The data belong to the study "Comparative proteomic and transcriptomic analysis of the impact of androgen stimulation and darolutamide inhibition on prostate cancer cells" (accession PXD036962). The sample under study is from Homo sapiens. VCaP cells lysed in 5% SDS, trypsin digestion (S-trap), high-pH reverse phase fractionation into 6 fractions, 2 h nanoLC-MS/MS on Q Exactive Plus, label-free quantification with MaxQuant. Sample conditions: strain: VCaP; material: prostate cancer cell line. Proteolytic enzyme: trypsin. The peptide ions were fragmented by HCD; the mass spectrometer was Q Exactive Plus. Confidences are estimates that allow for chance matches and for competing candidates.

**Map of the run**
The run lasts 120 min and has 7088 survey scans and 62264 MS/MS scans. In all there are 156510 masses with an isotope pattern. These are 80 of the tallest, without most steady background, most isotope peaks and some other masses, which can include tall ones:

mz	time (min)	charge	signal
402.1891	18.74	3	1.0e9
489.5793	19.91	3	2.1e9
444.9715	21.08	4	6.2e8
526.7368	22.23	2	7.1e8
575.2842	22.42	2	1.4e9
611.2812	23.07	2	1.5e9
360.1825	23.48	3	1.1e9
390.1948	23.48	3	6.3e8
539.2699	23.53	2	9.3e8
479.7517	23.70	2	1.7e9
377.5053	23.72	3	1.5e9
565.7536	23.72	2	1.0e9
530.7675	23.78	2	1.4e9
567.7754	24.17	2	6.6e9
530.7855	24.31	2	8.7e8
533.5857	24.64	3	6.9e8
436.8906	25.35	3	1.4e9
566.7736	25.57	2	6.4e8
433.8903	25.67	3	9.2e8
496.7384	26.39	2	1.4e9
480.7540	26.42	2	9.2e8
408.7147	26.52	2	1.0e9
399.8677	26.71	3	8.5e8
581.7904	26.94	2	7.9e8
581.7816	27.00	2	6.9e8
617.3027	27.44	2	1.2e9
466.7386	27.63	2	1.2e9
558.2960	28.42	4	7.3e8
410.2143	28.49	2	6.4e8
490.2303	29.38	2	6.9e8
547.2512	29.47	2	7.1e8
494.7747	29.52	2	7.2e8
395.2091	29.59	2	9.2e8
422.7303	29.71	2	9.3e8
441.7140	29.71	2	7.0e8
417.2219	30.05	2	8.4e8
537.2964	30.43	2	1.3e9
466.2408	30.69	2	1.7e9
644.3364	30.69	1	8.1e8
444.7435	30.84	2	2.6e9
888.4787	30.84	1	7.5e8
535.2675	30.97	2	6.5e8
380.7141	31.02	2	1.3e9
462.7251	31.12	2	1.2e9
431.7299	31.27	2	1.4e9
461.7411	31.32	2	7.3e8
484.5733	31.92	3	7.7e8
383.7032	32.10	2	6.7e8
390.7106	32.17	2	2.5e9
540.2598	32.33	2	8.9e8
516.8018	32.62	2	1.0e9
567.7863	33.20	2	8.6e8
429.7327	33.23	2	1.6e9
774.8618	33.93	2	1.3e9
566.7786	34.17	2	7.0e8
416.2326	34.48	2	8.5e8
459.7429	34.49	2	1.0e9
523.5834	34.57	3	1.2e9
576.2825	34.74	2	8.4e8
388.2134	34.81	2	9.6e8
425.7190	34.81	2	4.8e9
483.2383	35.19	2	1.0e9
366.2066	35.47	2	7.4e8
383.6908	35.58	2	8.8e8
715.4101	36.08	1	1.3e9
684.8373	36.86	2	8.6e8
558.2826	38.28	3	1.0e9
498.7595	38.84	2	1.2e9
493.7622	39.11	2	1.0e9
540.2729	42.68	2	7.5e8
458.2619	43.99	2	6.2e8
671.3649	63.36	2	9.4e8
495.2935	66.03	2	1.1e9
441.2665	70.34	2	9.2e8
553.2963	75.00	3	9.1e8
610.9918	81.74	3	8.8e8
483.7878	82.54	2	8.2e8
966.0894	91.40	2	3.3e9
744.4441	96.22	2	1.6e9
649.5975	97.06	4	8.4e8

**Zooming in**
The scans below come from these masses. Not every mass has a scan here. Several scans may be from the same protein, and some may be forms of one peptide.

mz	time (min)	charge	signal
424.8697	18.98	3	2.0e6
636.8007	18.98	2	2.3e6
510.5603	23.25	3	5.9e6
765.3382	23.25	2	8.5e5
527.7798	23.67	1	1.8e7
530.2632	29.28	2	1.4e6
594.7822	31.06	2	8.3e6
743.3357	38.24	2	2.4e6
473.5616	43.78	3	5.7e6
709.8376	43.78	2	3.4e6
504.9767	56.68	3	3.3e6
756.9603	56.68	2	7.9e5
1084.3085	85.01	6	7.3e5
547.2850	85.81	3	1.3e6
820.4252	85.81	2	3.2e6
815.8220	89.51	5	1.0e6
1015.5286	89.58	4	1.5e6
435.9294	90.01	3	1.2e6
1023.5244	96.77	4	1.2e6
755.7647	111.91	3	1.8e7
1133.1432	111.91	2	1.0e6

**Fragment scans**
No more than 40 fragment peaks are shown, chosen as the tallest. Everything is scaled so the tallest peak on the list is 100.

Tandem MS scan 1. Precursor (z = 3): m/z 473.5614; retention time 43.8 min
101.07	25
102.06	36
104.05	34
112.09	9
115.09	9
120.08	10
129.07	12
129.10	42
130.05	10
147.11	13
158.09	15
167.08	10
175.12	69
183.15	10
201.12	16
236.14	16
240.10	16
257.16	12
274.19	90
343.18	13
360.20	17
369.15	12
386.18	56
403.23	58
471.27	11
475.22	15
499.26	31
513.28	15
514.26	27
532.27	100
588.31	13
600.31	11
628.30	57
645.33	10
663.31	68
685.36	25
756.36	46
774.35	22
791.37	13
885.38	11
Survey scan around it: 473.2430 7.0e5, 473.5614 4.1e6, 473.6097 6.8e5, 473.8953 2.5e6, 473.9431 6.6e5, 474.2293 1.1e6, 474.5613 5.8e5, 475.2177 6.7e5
Ions assigned: y1+ +R 175.12, y2+ +V 274.19, y3+ +E 403.23, y4+ +E 532.27, y5+ +M 663.31, y6+ +Q 791.37, b3+ +DNR 386.18, b4+ +I 499.26, b5+ +E 628.30, b6+ +Q 756.36, y1-NH3+ 158.09, y2-NH3+ 257.16, y4-H2O+ 514.26, y6-NH3+ 774.35, b3-NH3+ 369.15, a4+ 471.27, a5+ 600.31, int. NRIE 513.28, imm(Q) 101.07, imm(E) 102.06, imm(M) 104.05, imm(R-NH3) 112.09
Hits:
#1 DNRIEQMEEVR: confident, 99%
Protein: Nischarin (NISCH, Q9Y2I1)

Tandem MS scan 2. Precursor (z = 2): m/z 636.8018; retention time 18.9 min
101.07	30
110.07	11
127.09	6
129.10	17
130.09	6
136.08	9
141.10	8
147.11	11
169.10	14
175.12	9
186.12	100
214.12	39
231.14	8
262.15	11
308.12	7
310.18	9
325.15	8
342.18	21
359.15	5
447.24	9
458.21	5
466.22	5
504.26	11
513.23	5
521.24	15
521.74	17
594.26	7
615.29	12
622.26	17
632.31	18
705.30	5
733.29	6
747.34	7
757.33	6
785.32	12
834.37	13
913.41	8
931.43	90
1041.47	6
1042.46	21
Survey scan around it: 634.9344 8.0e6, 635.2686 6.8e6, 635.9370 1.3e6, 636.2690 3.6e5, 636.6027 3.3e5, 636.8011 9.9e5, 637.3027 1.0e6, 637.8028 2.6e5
Ions assigned: y1+ +K 147.11, y2+ +Y 310.18, y3+ +H 447.24, y4+ +G 504.26, y5+ +Q 632.31, y6+ +D 747.34, y7+ +S 834.37, y8+ +P 931.43, y8++ 466.22, b2+ +NV 214.12, b3+ +Q 342.18, y1-H2O+ 129.10, y1-NH3+ 130.09, y5-NH3+ 615.29, y8-H2O+ 913.41, y9-H2O+ 1041.47, y9-NH3+ 1042.46, y9-H2O++ 521.24, y9-NH3++ 521.74, b3-NH3+ 325.15, a2+ 186.12, int. PSDQGH 622.26, imm(Q) 101.07, imm(H) 110.07, imm(Y) 136.08
Hits:
#1 NVQPSDQGHYK: confident, 99%
Protein: Prostaglandin F2 receptor negative regulator (PTGFRN, Q9P2B2)

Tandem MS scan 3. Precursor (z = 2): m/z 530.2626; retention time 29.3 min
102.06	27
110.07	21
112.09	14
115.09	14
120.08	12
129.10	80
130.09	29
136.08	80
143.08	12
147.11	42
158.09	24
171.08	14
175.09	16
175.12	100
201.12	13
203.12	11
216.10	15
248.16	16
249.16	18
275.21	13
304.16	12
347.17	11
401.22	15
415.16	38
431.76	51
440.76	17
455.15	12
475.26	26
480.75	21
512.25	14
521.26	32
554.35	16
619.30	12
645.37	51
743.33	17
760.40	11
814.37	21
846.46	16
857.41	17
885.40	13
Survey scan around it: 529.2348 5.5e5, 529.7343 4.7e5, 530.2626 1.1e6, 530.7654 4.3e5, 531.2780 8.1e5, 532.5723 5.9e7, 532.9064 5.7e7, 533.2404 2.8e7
Ions assigned: y1+ +R 175.12, y5+ 475.26, y7+ +GL 645.37, y8+ +D 760.40, b3+ +[Formyl]-RDD 415.16, b7+ 743.33, b8+ +A 814.37, b9+ +A 885.40, y1-NH3+ 158.09, y9-H2O+ 857.41, b4-NH3+ 455.15, precursor-H2O++ 521.26, imm(R-NH3) 112.09
Hits:
#1 [Formyl]-RDDGLSAAAR: likely, 65%
Protein: Small EDRK-rich factor 2 (SERF2, P84101), if the peptide is right

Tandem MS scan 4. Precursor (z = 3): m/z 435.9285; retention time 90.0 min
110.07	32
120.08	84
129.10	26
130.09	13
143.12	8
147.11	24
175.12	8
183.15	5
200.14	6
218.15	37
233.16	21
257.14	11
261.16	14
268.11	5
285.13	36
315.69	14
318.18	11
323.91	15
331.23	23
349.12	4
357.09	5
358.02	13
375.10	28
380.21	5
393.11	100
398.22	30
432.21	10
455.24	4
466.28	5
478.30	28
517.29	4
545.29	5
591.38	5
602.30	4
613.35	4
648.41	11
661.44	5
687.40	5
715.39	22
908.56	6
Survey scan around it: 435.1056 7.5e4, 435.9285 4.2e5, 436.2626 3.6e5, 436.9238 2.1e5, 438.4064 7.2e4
Ions assigned: y1+ +K 147.11, y2+ +A 218.15, y3+ +L 331.23, y4+ +F 478.30, y5+ +I 591.38, y6+ +G 648.41, y8+ +FL 908.56, b2+ +LF 261.16, b3+ +H 398.22, b4+ +F 545.29, b6+ +LG 715.39, y1-H2O+ 129.10, y1-NH3+ 130.09, y2-H2O+ 200.14, b3-H2O+ 380.21, a2+ 233.16, a4+ 517.29, a6+ 687.40, int. FH-CO 257.14, int. FH 285.13, int. FLG 318.18, int. FHF 432.21, int. HFLG 455.24, imm(H) 110.07, imm(F) 120.08
Hits:
#1 LFHFLGIFLAK: confident, 99%
Protein: E3 ubiquitin-protein ligase HECTD1 (HECTD1, Q9ULT8)

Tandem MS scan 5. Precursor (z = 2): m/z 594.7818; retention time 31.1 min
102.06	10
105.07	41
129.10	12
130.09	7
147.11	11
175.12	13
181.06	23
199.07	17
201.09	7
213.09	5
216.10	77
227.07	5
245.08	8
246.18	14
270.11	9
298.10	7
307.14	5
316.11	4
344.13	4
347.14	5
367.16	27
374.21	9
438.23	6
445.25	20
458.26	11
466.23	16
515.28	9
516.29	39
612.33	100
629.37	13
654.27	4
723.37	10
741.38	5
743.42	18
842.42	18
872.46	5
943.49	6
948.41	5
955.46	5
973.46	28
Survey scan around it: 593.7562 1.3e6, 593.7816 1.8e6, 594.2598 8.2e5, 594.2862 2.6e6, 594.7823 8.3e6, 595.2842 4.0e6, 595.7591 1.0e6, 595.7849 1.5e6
Ions assigned: y1+ +K 147.11, y2+ +V 246.18, y4+ +PD 458.26, y5+ +G 515.28, y6+ +P 612.33, y7+ +E 741.38, y8+ +T 842.42, y9+ +M 973.46, b2+ +SQ 216.10, b3+ +M 347.14, y1-H2O+ 129.10, y1-NH3+ 130.09, y7-H2O+ 723.37, y9-H2O+ 955.46, b2-NH3+ 199.07, int. PD 213.09, int. GPD 270.11, int. PGPD 367.16, int. PGPDV 466.23, imm(E) 102.06
Hits:
#1 SQMTEPGPDVK: confident, 99%
Protein: Protein IMPACT (IMPACT, Q9P2X3)

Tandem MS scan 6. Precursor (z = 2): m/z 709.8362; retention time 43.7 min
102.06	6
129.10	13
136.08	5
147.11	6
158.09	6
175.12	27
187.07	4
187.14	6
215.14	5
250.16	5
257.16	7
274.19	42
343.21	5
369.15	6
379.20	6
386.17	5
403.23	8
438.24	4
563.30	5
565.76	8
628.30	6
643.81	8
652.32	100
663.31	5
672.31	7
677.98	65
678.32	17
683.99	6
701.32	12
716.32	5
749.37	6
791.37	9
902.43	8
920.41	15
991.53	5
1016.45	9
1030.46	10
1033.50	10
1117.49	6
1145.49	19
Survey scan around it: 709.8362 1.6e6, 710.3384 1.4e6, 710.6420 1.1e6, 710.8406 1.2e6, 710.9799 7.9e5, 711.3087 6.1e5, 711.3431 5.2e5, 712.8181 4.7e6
The same neutral mass as scan 1, in a different charge state and at about the same time. Shared peaks include scan 1's b5+, y1+, y2+, y3+, y5+ and y6+.
Ions assigned: y1+ +R 175.12, y2+ +V 274.19, y3+ +E 403.23, y5+ +ME 663.31, y6+ +Q 791.37, y7+ +E 920.41, y8+ +I 1033.50, y10++ +NR 652.32, b5+ 628.30, b8+ +QME 1016.45, b9+ +E 1145.49, y1-NH3+ 158.09, y2-NH3+ 257.16, y10-NH3++ 643.81, b3-NH3+ 369.15, a9+ 1117.49, precursor-NH3++ 701.32, imm(E) 102.06
Hits:
#1 DNRIEQMEEVR: confident, 99%
Protein: Nischarin (NISCH, Q9Y2I1)

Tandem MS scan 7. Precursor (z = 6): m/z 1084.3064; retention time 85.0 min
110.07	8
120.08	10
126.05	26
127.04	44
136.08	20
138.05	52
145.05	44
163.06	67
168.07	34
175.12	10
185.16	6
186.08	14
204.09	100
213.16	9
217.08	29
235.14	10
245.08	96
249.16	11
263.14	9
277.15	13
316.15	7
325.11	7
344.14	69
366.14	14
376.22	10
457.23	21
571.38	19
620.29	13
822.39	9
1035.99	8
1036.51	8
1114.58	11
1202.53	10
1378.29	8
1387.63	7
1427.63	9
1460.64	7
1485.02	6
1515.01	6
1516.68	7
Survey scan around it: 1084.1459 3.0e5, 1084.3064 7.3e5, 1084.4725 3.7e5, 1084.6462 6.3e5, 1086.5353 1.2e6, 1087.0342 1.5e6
Ions assigned: -
Hits: unassigned

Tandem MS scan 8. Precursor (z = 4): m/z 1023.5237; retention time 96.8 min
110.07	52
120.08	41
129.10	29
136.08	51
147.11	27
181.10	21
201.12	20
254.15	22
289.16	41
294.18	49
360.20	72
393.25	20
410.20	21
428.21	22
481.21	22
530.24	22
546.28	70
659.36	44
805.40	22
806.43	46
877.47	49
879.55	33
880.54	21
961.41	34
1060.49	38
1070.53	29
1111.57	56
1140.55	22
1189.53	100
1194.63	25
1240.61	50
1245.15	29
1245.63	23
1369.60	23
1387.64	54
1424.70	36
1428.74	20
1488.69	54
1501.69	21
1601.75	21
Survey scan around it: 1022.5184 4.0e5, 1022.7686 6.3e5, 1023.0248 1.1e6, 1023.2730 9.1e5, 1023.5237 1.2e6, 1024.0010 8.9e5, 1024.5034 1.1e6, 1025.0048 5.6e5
Ions assigned: -
Hits: not identified

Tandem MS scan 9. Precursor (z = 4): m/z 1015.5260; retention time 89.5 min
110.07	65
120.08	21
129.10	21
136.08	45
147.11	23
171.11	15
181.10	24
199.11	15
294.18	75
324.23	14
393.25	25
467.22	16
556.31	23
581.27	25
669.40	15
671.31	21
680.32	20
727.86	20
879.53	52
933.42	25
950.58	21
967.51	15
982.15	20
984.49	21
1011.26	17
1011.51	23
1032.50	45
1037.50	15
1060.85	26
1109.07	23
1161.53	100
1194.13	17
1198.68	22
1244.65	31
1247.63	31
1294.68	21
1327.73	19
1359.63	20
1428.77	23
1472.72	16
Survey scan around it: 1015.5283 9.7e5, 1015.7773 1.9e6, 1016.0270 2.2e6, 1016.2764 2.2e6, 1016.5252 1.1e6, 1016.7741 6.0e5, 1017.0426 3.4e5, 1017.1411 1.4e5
Ions assigned: y1+ +K 147.11, y2+ +F 294.18, y3+ +V 393.25, y4+ +Y 556.31, y5+ +L 669.40, y7+ +PI 879.53, y8+ +A 950.58, y10+ +TF 1198.68, y11+ +E 1327.73, y12+ +T 1428.77, y20++ 1109.07, y22++ +GL 1194.13, y23++ +T 1244.65, b8+ 933.42, b8++ 467.22, b9+ +V 1032.50, b10+ +E 1161.53, b10++ 581.27, b12+ +PT 1359.63, b12++ 680.32, b13+ +I 1472.72, b24++ 1247.63, b30+++ 1060.85, y1-H2O+ 129.10, b12-H2O++ 671.31, b13-H2O++ 727.86, precursor-NH3++++ 1011.26, int. GL 171.11, int. PT-H2O 181.10, int. PT 199.11, int. PIL 324.23, imm(H) 110.07, imm(F) 120.08, imm(Y) 136.08, precursor-NH3++++ isotope 1011.51
Hits:
#1 VMDRPGNYVEPTIVTGLGHDASIAHTETFAPILYVFK: confident, 99%
Protein: Alpha-aminoadipic semialdehyde dehydrogenase (ALDH7A1, P49419)

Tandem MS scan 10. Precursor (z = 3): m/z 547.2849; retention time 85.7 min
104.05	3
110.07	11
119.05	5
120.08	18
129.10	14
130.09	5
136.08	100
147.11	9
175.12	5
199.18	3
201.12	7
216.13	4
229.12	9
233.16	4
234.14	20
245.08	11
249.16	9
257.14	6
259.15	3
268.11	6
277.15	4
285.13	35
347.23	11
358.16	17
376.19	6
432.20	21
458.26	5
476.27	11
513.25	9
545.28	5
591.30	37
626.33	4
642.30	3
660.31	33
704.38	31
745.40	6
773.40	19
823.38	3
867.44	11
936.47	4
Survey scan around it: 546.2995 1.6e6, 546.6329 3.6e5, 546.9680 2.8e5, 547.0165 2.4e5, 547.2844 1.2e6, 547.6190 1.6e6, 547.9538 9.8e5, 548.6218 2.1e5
Ions assigned: y1+ +K 147.11, y2+ +S 234.14, y3+ +L 347.23, y4+ +E 476.27, y5+ +D 591.30, y6+ +L 704.38, y7+ +Y 867.44, b2+ +FH 285.13, b3+ +F 432.20, b4+ +I 545.28, b5+ +D 660.31, b6+ +I 773.40, b7+ +Y 936.47, y1-H2O+ 129.10, y1-NH3+ 130.09, y2-H2O+ 216.13, y4-H2O+ 458.26, b5-H2O+ 642.30, a2+ 257.14, a6+ 745.40, int. LS 201.12, int. ID 229.12, int. DE 245.08, int. IY-CO 249.16, int. IY 277.15, int. LDE 358.16, int. HFID 513.25, imm(H) 110.07, imm(F) 120.08, imm(Y) 136.08
Hits:
#1 FHFIDIYLDELSK: confident, 99%
Protein: Ribosomal RNA processing protein 1 homolog B (RRP1B, Q14684)

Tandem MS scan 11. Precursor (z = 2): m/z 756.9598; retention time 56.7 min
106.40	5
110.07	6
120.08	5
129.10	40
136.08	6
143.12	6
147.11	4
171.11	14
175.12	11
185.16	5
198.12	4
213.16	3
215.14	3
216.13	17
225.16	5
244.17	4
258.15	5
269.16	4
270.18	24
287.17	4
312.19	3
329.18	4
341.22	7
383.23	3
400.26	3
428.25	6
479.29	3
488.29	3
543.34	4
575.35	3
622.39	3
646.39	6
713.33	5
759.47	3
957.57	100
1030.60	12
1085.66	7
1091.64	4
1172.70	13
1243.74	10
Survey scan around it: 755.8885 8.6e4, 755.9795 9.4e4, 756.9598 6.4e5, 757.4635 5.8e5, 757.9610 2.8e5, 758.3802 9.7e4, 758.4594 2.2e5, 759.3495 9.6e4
Ions assigned: y1+ +R 175.12, y5+ 575.35, y6+ +A 646.39, y7+ +L 759.47, y9+ +PT 957.57, y9++ 479.29, y10+ +K 1085.66, y10++ 543.34, y11+ +S 1172.70, y12+ +A 1243.74, b2+ +GL 171.11, b3+ +V 270.18, b4+ +A 341.22, b5+ +S 428.25, a2+ 143.12, a5+ 400.26, int. LV-CO 185.16, int. SK-H2O 198.12, int. LV 213.16, int. TL 215.14, int. SK 216.13, int. VAS 258.15, int. ASK-H2O 269.16, int. ASK 287.17, int. PTL 312.19, int. PTLA 383.23
Hits:
#1 GLVASKPTLATLSVR: confident, 99%
Protein: Nischarin (NISCH, Q9Y2I1)

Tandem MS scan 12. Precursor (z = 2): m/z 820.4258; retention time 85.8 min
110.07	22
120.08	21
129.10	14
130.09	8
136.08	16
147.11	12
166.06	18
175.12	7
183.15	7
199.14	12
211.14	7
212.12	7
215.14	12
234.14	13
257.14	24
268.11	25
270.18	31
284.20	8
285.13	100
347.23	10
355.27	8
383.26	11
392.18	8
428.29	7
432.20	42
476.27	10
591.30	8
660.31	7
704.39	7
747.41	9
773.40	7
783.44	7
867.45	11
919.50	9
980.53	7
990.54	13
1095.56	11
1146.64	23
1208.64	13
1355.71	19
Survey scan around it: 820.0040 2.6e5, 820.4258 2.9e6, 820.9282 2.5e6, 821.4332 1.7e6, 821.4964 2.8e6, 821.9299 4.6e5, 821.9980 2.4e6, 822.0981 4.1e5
The same neutral mass as scan 10, in a different charge state and at about the same time. Shared peaks include that scan's b6+, y1+, y2+, y3+, y4+, y5+, y6+ and y7+.
Ions assigned: y1+ +K 147.11, y2+ +S 234.14, y3+ +L 347.23, y4+ +E 476.27, y5+ +D 591.30, y6+ +L 704.39, y7+ +Y 867.45, y8+ +I 980.53, y9+ +D 1095.56, y10+ +I 1208.64, y11+ +F 1355.71, b2+ +FH 285.13, b3+ +F 432.20, b5+ +ID 660.31, b6+ +I 773.40, y1-H2O+ 129.10, y1-NH3+ 130.09, a2+ 257.14, int. DIY 392.18, imm(H) 110.07, imm(F) 120.08, imm(Y) 136.08
Hits:
#1 FHFIDIYLDELSK: confident, 99%
Protein: Ribosomal RNA processing protein 1 homolog B (RRP1B, Q14684)

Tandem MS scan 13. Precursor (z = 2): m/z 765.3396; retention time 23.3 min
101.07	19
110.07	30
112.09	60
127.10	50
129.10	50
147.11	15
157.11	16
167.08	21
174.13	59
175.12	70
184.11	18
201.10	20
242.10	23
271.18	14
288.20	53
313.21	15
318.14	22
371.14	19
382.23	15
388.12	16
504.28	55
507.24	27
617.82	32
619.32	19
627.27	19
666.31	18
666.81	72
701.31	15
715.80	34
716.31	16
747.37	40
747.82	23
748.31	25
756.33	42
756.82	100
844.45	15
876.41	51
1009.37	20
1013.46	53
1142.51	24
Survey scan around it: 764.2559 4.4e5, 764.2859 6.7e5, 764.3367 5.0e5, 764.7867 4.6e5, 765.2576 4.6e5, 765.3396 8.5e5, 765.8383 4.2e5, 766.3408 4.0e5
Ions assigned: y1+ +R 175.12, y2+ +L 288.20, y4+ +SE 504.28, y6+ +QD 747.37, y7+ +E 876.41, y8+ +H 1013.46, y8++ 507.24, y9+ +E 1142.51, y11++ +MQ 701.31, y1-H2O+ 157.11, y10-NH3++ 627.27, b2-H2O+ 242.10, b3-NH3+ 371.14, b8-NH3+ 1009.37, a1+ 101.07, precursor-H2O++ 756.33, precursor-NH3++ 756.82, imm(H) 110.07, imm(R-NH3) 112.09
Hits:
#1 QMQEHEQDSELR: confident, 99%
Protein: Serine/threonine-protein kinase TAO1 (TAOK1, Q7L7X3)

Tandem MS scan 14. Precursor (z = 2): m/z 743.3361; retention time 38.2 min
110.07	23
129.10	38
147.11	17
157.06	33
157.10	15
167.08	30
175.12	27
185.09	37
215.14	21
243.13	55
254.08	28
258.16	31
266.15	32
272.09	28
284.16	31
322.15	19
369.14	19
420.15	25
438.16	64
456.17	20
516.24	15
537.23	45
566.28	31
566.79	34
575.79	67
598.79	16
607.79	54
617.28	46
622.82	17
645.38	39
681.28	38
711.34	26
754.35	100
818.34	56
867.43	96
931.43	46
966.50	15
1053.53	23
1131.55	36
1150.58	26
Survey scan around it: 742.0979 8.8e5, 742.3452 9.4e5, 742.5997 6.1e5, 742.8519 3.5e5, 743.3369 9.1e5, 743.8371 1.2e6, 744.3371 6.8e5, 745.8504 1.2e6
Ions assigned: y1+ +R 175.12, y2+ +M[Oxidation] 322.15, y5+ +TEE 681.28, y6+ +H 818.34, y7+ +L 931.43, y10++ +PSV 607.79, b1+ +[Formyl]-Q 157.06, b2+ +D 272.09, b3+ +P 369.14, b4+ +S 456.17, y2-CH4SO+ 258.16, y4-CH4SO+ 516.24, y5-CH4SO+ 617.28, y6-CH4SO+ 754.35, y7-CH4SO+ 867.43, y8-CH4SO+ 966.50, y9-CH4SO+ 1053.53, y10-CH4SO+ 1150.58, y10-CH4SO++ 575.79, y10-H2O++ 598.79, b2-H2O+ 254.08, b4-H2O+ 438.16, b5-H2O+ 537.23, precursor-CH4SO++ 711.34, int. PSV-H2O 266.15, int. PSV 284.16, imm(H) 110.07
Hits:
#1 [Formyl]-QDPSVLHTEEM[Oxidation]R: probable, 90%
Protein: Hsc70-interacting protein (ST13, P50502) (or a close relative)

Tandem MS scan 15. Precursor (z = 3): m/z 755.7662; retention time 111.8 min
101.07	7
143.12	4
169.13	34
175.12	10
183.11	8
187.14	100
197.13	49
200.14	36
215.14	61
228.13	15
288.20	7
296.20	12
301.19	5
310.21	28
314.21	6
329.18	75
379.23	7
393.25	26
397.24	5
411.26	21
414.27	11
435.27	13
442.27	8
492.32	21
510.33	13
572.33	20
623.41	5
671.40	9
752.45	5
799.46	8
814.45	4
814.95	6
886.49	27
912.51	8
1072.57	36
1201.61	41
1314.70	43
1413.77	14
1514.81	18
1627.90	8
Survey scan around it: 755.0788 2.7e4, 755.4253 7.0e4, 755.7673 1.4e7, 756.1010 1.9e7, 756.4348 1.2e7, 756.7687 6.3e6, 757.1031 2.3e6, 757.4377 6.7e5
Ions assigned: y1+ +R 175.12, y2+ +L 288.20, y3+ +F 435.27, y4+ +H 572.33, y5+ +V 671.40, y6+ +Q 799.46, y7+ +S 886.49, y8+ +W 1072.57, y9+ +E 1201.61, y10+ +I 1314.70, y11+ +V 1413.77, y12+ +T 1514.81, y13+ +L 1627.90, y13++ 814.45, y15++ +PV 912.51, b2+ +TL 215.14, b3+ +N 329.18, b4+ +I 442.27, b2-H2O+ 197.13, a2+ 187.14, a3+ 301.19, a4+ 414.27, int. LN-CO 200.14, int. LN 228.13, int. VLT-H2O 296.20, int. IPV 310.21, int. VLT 314.21, int. PVLT 411.26, int. PVLTV 510.33, int. PVLTVI 623.41, imm(Q) 101.07, y13++ isotope 814.95
Hits:
#1 TLNIPVLTVIEWSQVHFLR: confident, 99%
Protein: Lysosome membrane protein 2 (SCARB2, Q14108)

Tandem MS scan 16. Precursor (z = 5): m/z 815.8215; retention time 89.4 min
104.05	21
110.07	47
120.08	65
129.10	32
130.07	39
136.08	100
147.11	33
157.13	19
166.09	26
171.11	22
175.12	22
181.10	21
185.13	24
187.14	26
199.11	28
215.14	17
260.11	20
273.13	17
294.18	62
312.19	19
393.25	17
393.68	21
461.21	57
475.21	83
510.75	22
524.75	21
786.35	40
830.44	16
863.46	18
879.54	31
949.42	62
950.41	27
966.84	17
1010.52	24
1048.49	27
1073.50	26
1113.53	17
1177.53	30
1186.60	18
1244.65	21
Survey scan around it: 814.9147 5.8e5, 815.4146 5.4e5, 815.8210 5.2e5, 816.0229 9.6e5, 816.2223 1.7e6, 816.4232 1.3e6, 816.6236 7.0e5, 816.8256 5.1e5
Relative to scan 9, this peptide measures about 16.00 Da heavier. Shared peaks include that scan's y1+, y2+, y3+, y7+ and y23++. Shifted by that mass, divided by the ion's charge: that scan's b8+ to 949.42, b8++ to 475.21, b9+ to 1048.49, b10+ to 1177.53.
Ions assigned: y1+ +K 147.11, y2+ +F 294.18, y3+ +V 393.25, y7+ 879.54, y23++ 1244.65, y27+++ 966.84, b7+ 786.35, b7++ 393.68, b8+ +Y 949.42, b8++ 475.21, b9+ +V 1048.49, b9++ 524.75, b10+ +E 1177.53, y1-H2O+ 129.10, b10-CH4SO+ 1113.53, int. IA-CO 157.13, int. GL 171.11, int. PT-H2O 181.10, int. IA 185.13, int. TI-CO 187.14, int. PT 199.11, int. TI 215.14, int. PTI 312.19, imm(M) 104.05, imm(H) 110.07, imm(F) 120.08, imm(Y) 136.08
Hits:
#1 VM[Oxidation]DRPGNYVEPTIVTGLGHDASIAHTETFAPILYVFK: probable, 90%
Protein: Alpha-aminoadipic semialdehyde dehydrogenase (ALDH7A1, P49419)

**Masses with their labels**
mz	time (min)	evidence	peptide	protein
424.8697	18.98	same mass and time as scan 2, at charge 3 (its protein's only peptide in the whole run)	NVQPSDQGHYK	PTGFRN (rests on one peptide)
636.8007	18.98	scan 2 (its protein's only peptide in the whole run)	NVQPSDQGHYK	PTGFRN (rests on one peptide)
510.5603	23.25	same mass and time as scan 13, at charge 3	QMQEHEQDSELR	TAOK1
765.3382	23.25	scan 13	QMQEHEQDSELR	TAOK1
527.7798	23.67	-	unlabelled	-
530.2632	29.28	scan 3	[Formyl]-RDDGLSAAAR (uncertain)	SERF2, if the peptide is right
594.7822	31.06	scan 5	SQMTEPGPDVK	IMPACT
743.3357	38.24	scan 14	[Formyl]-QDPSVLHTEEM[Oxidation]R	ST13 (or a close relative)
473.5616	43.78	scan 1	DNRIEQMEEVR	NISCH
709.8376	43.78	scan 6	DNRIEQMEEVR	NISCH
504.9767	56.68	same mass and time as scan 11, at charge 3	GLVASKPTLATLSVR	NISCH
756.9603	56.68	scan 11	GLVASKPTLATLSVR	NISCH
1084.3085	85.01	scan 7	unlabelled	-
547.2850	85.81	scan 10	FHFIDIYLDELSK	RRP1B
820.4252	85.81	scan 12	FHFIDIYLDELSK	RRP1B
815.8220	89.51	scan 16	VM[Oxidation]DRPGNYVEPTIVTGLGHDASIAHTETFAPILYVFK	ALDH7A1
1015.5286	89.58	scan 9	VMDRPGNYVEPTIVTGLGHDASIAHTETFAPILYVFK	ALDH7A1
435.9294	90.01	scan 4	LFHFLGIFLAK	HECTD1
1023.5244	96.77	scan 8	unlabelled	-
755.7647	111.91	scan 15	TLNIPVLTVIEWSQVHFLR	SCARB2
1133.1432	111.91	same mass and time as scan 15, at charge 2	TLNIPVLTVIEWSQVHFLR	SCARB2

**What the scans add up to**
- Scans 1, 6 and 11: 2 peptides of Nischarin (NISCH, Q9Y2I1). These scans cover residues 234-248 and 386-396 of its 1504 residues.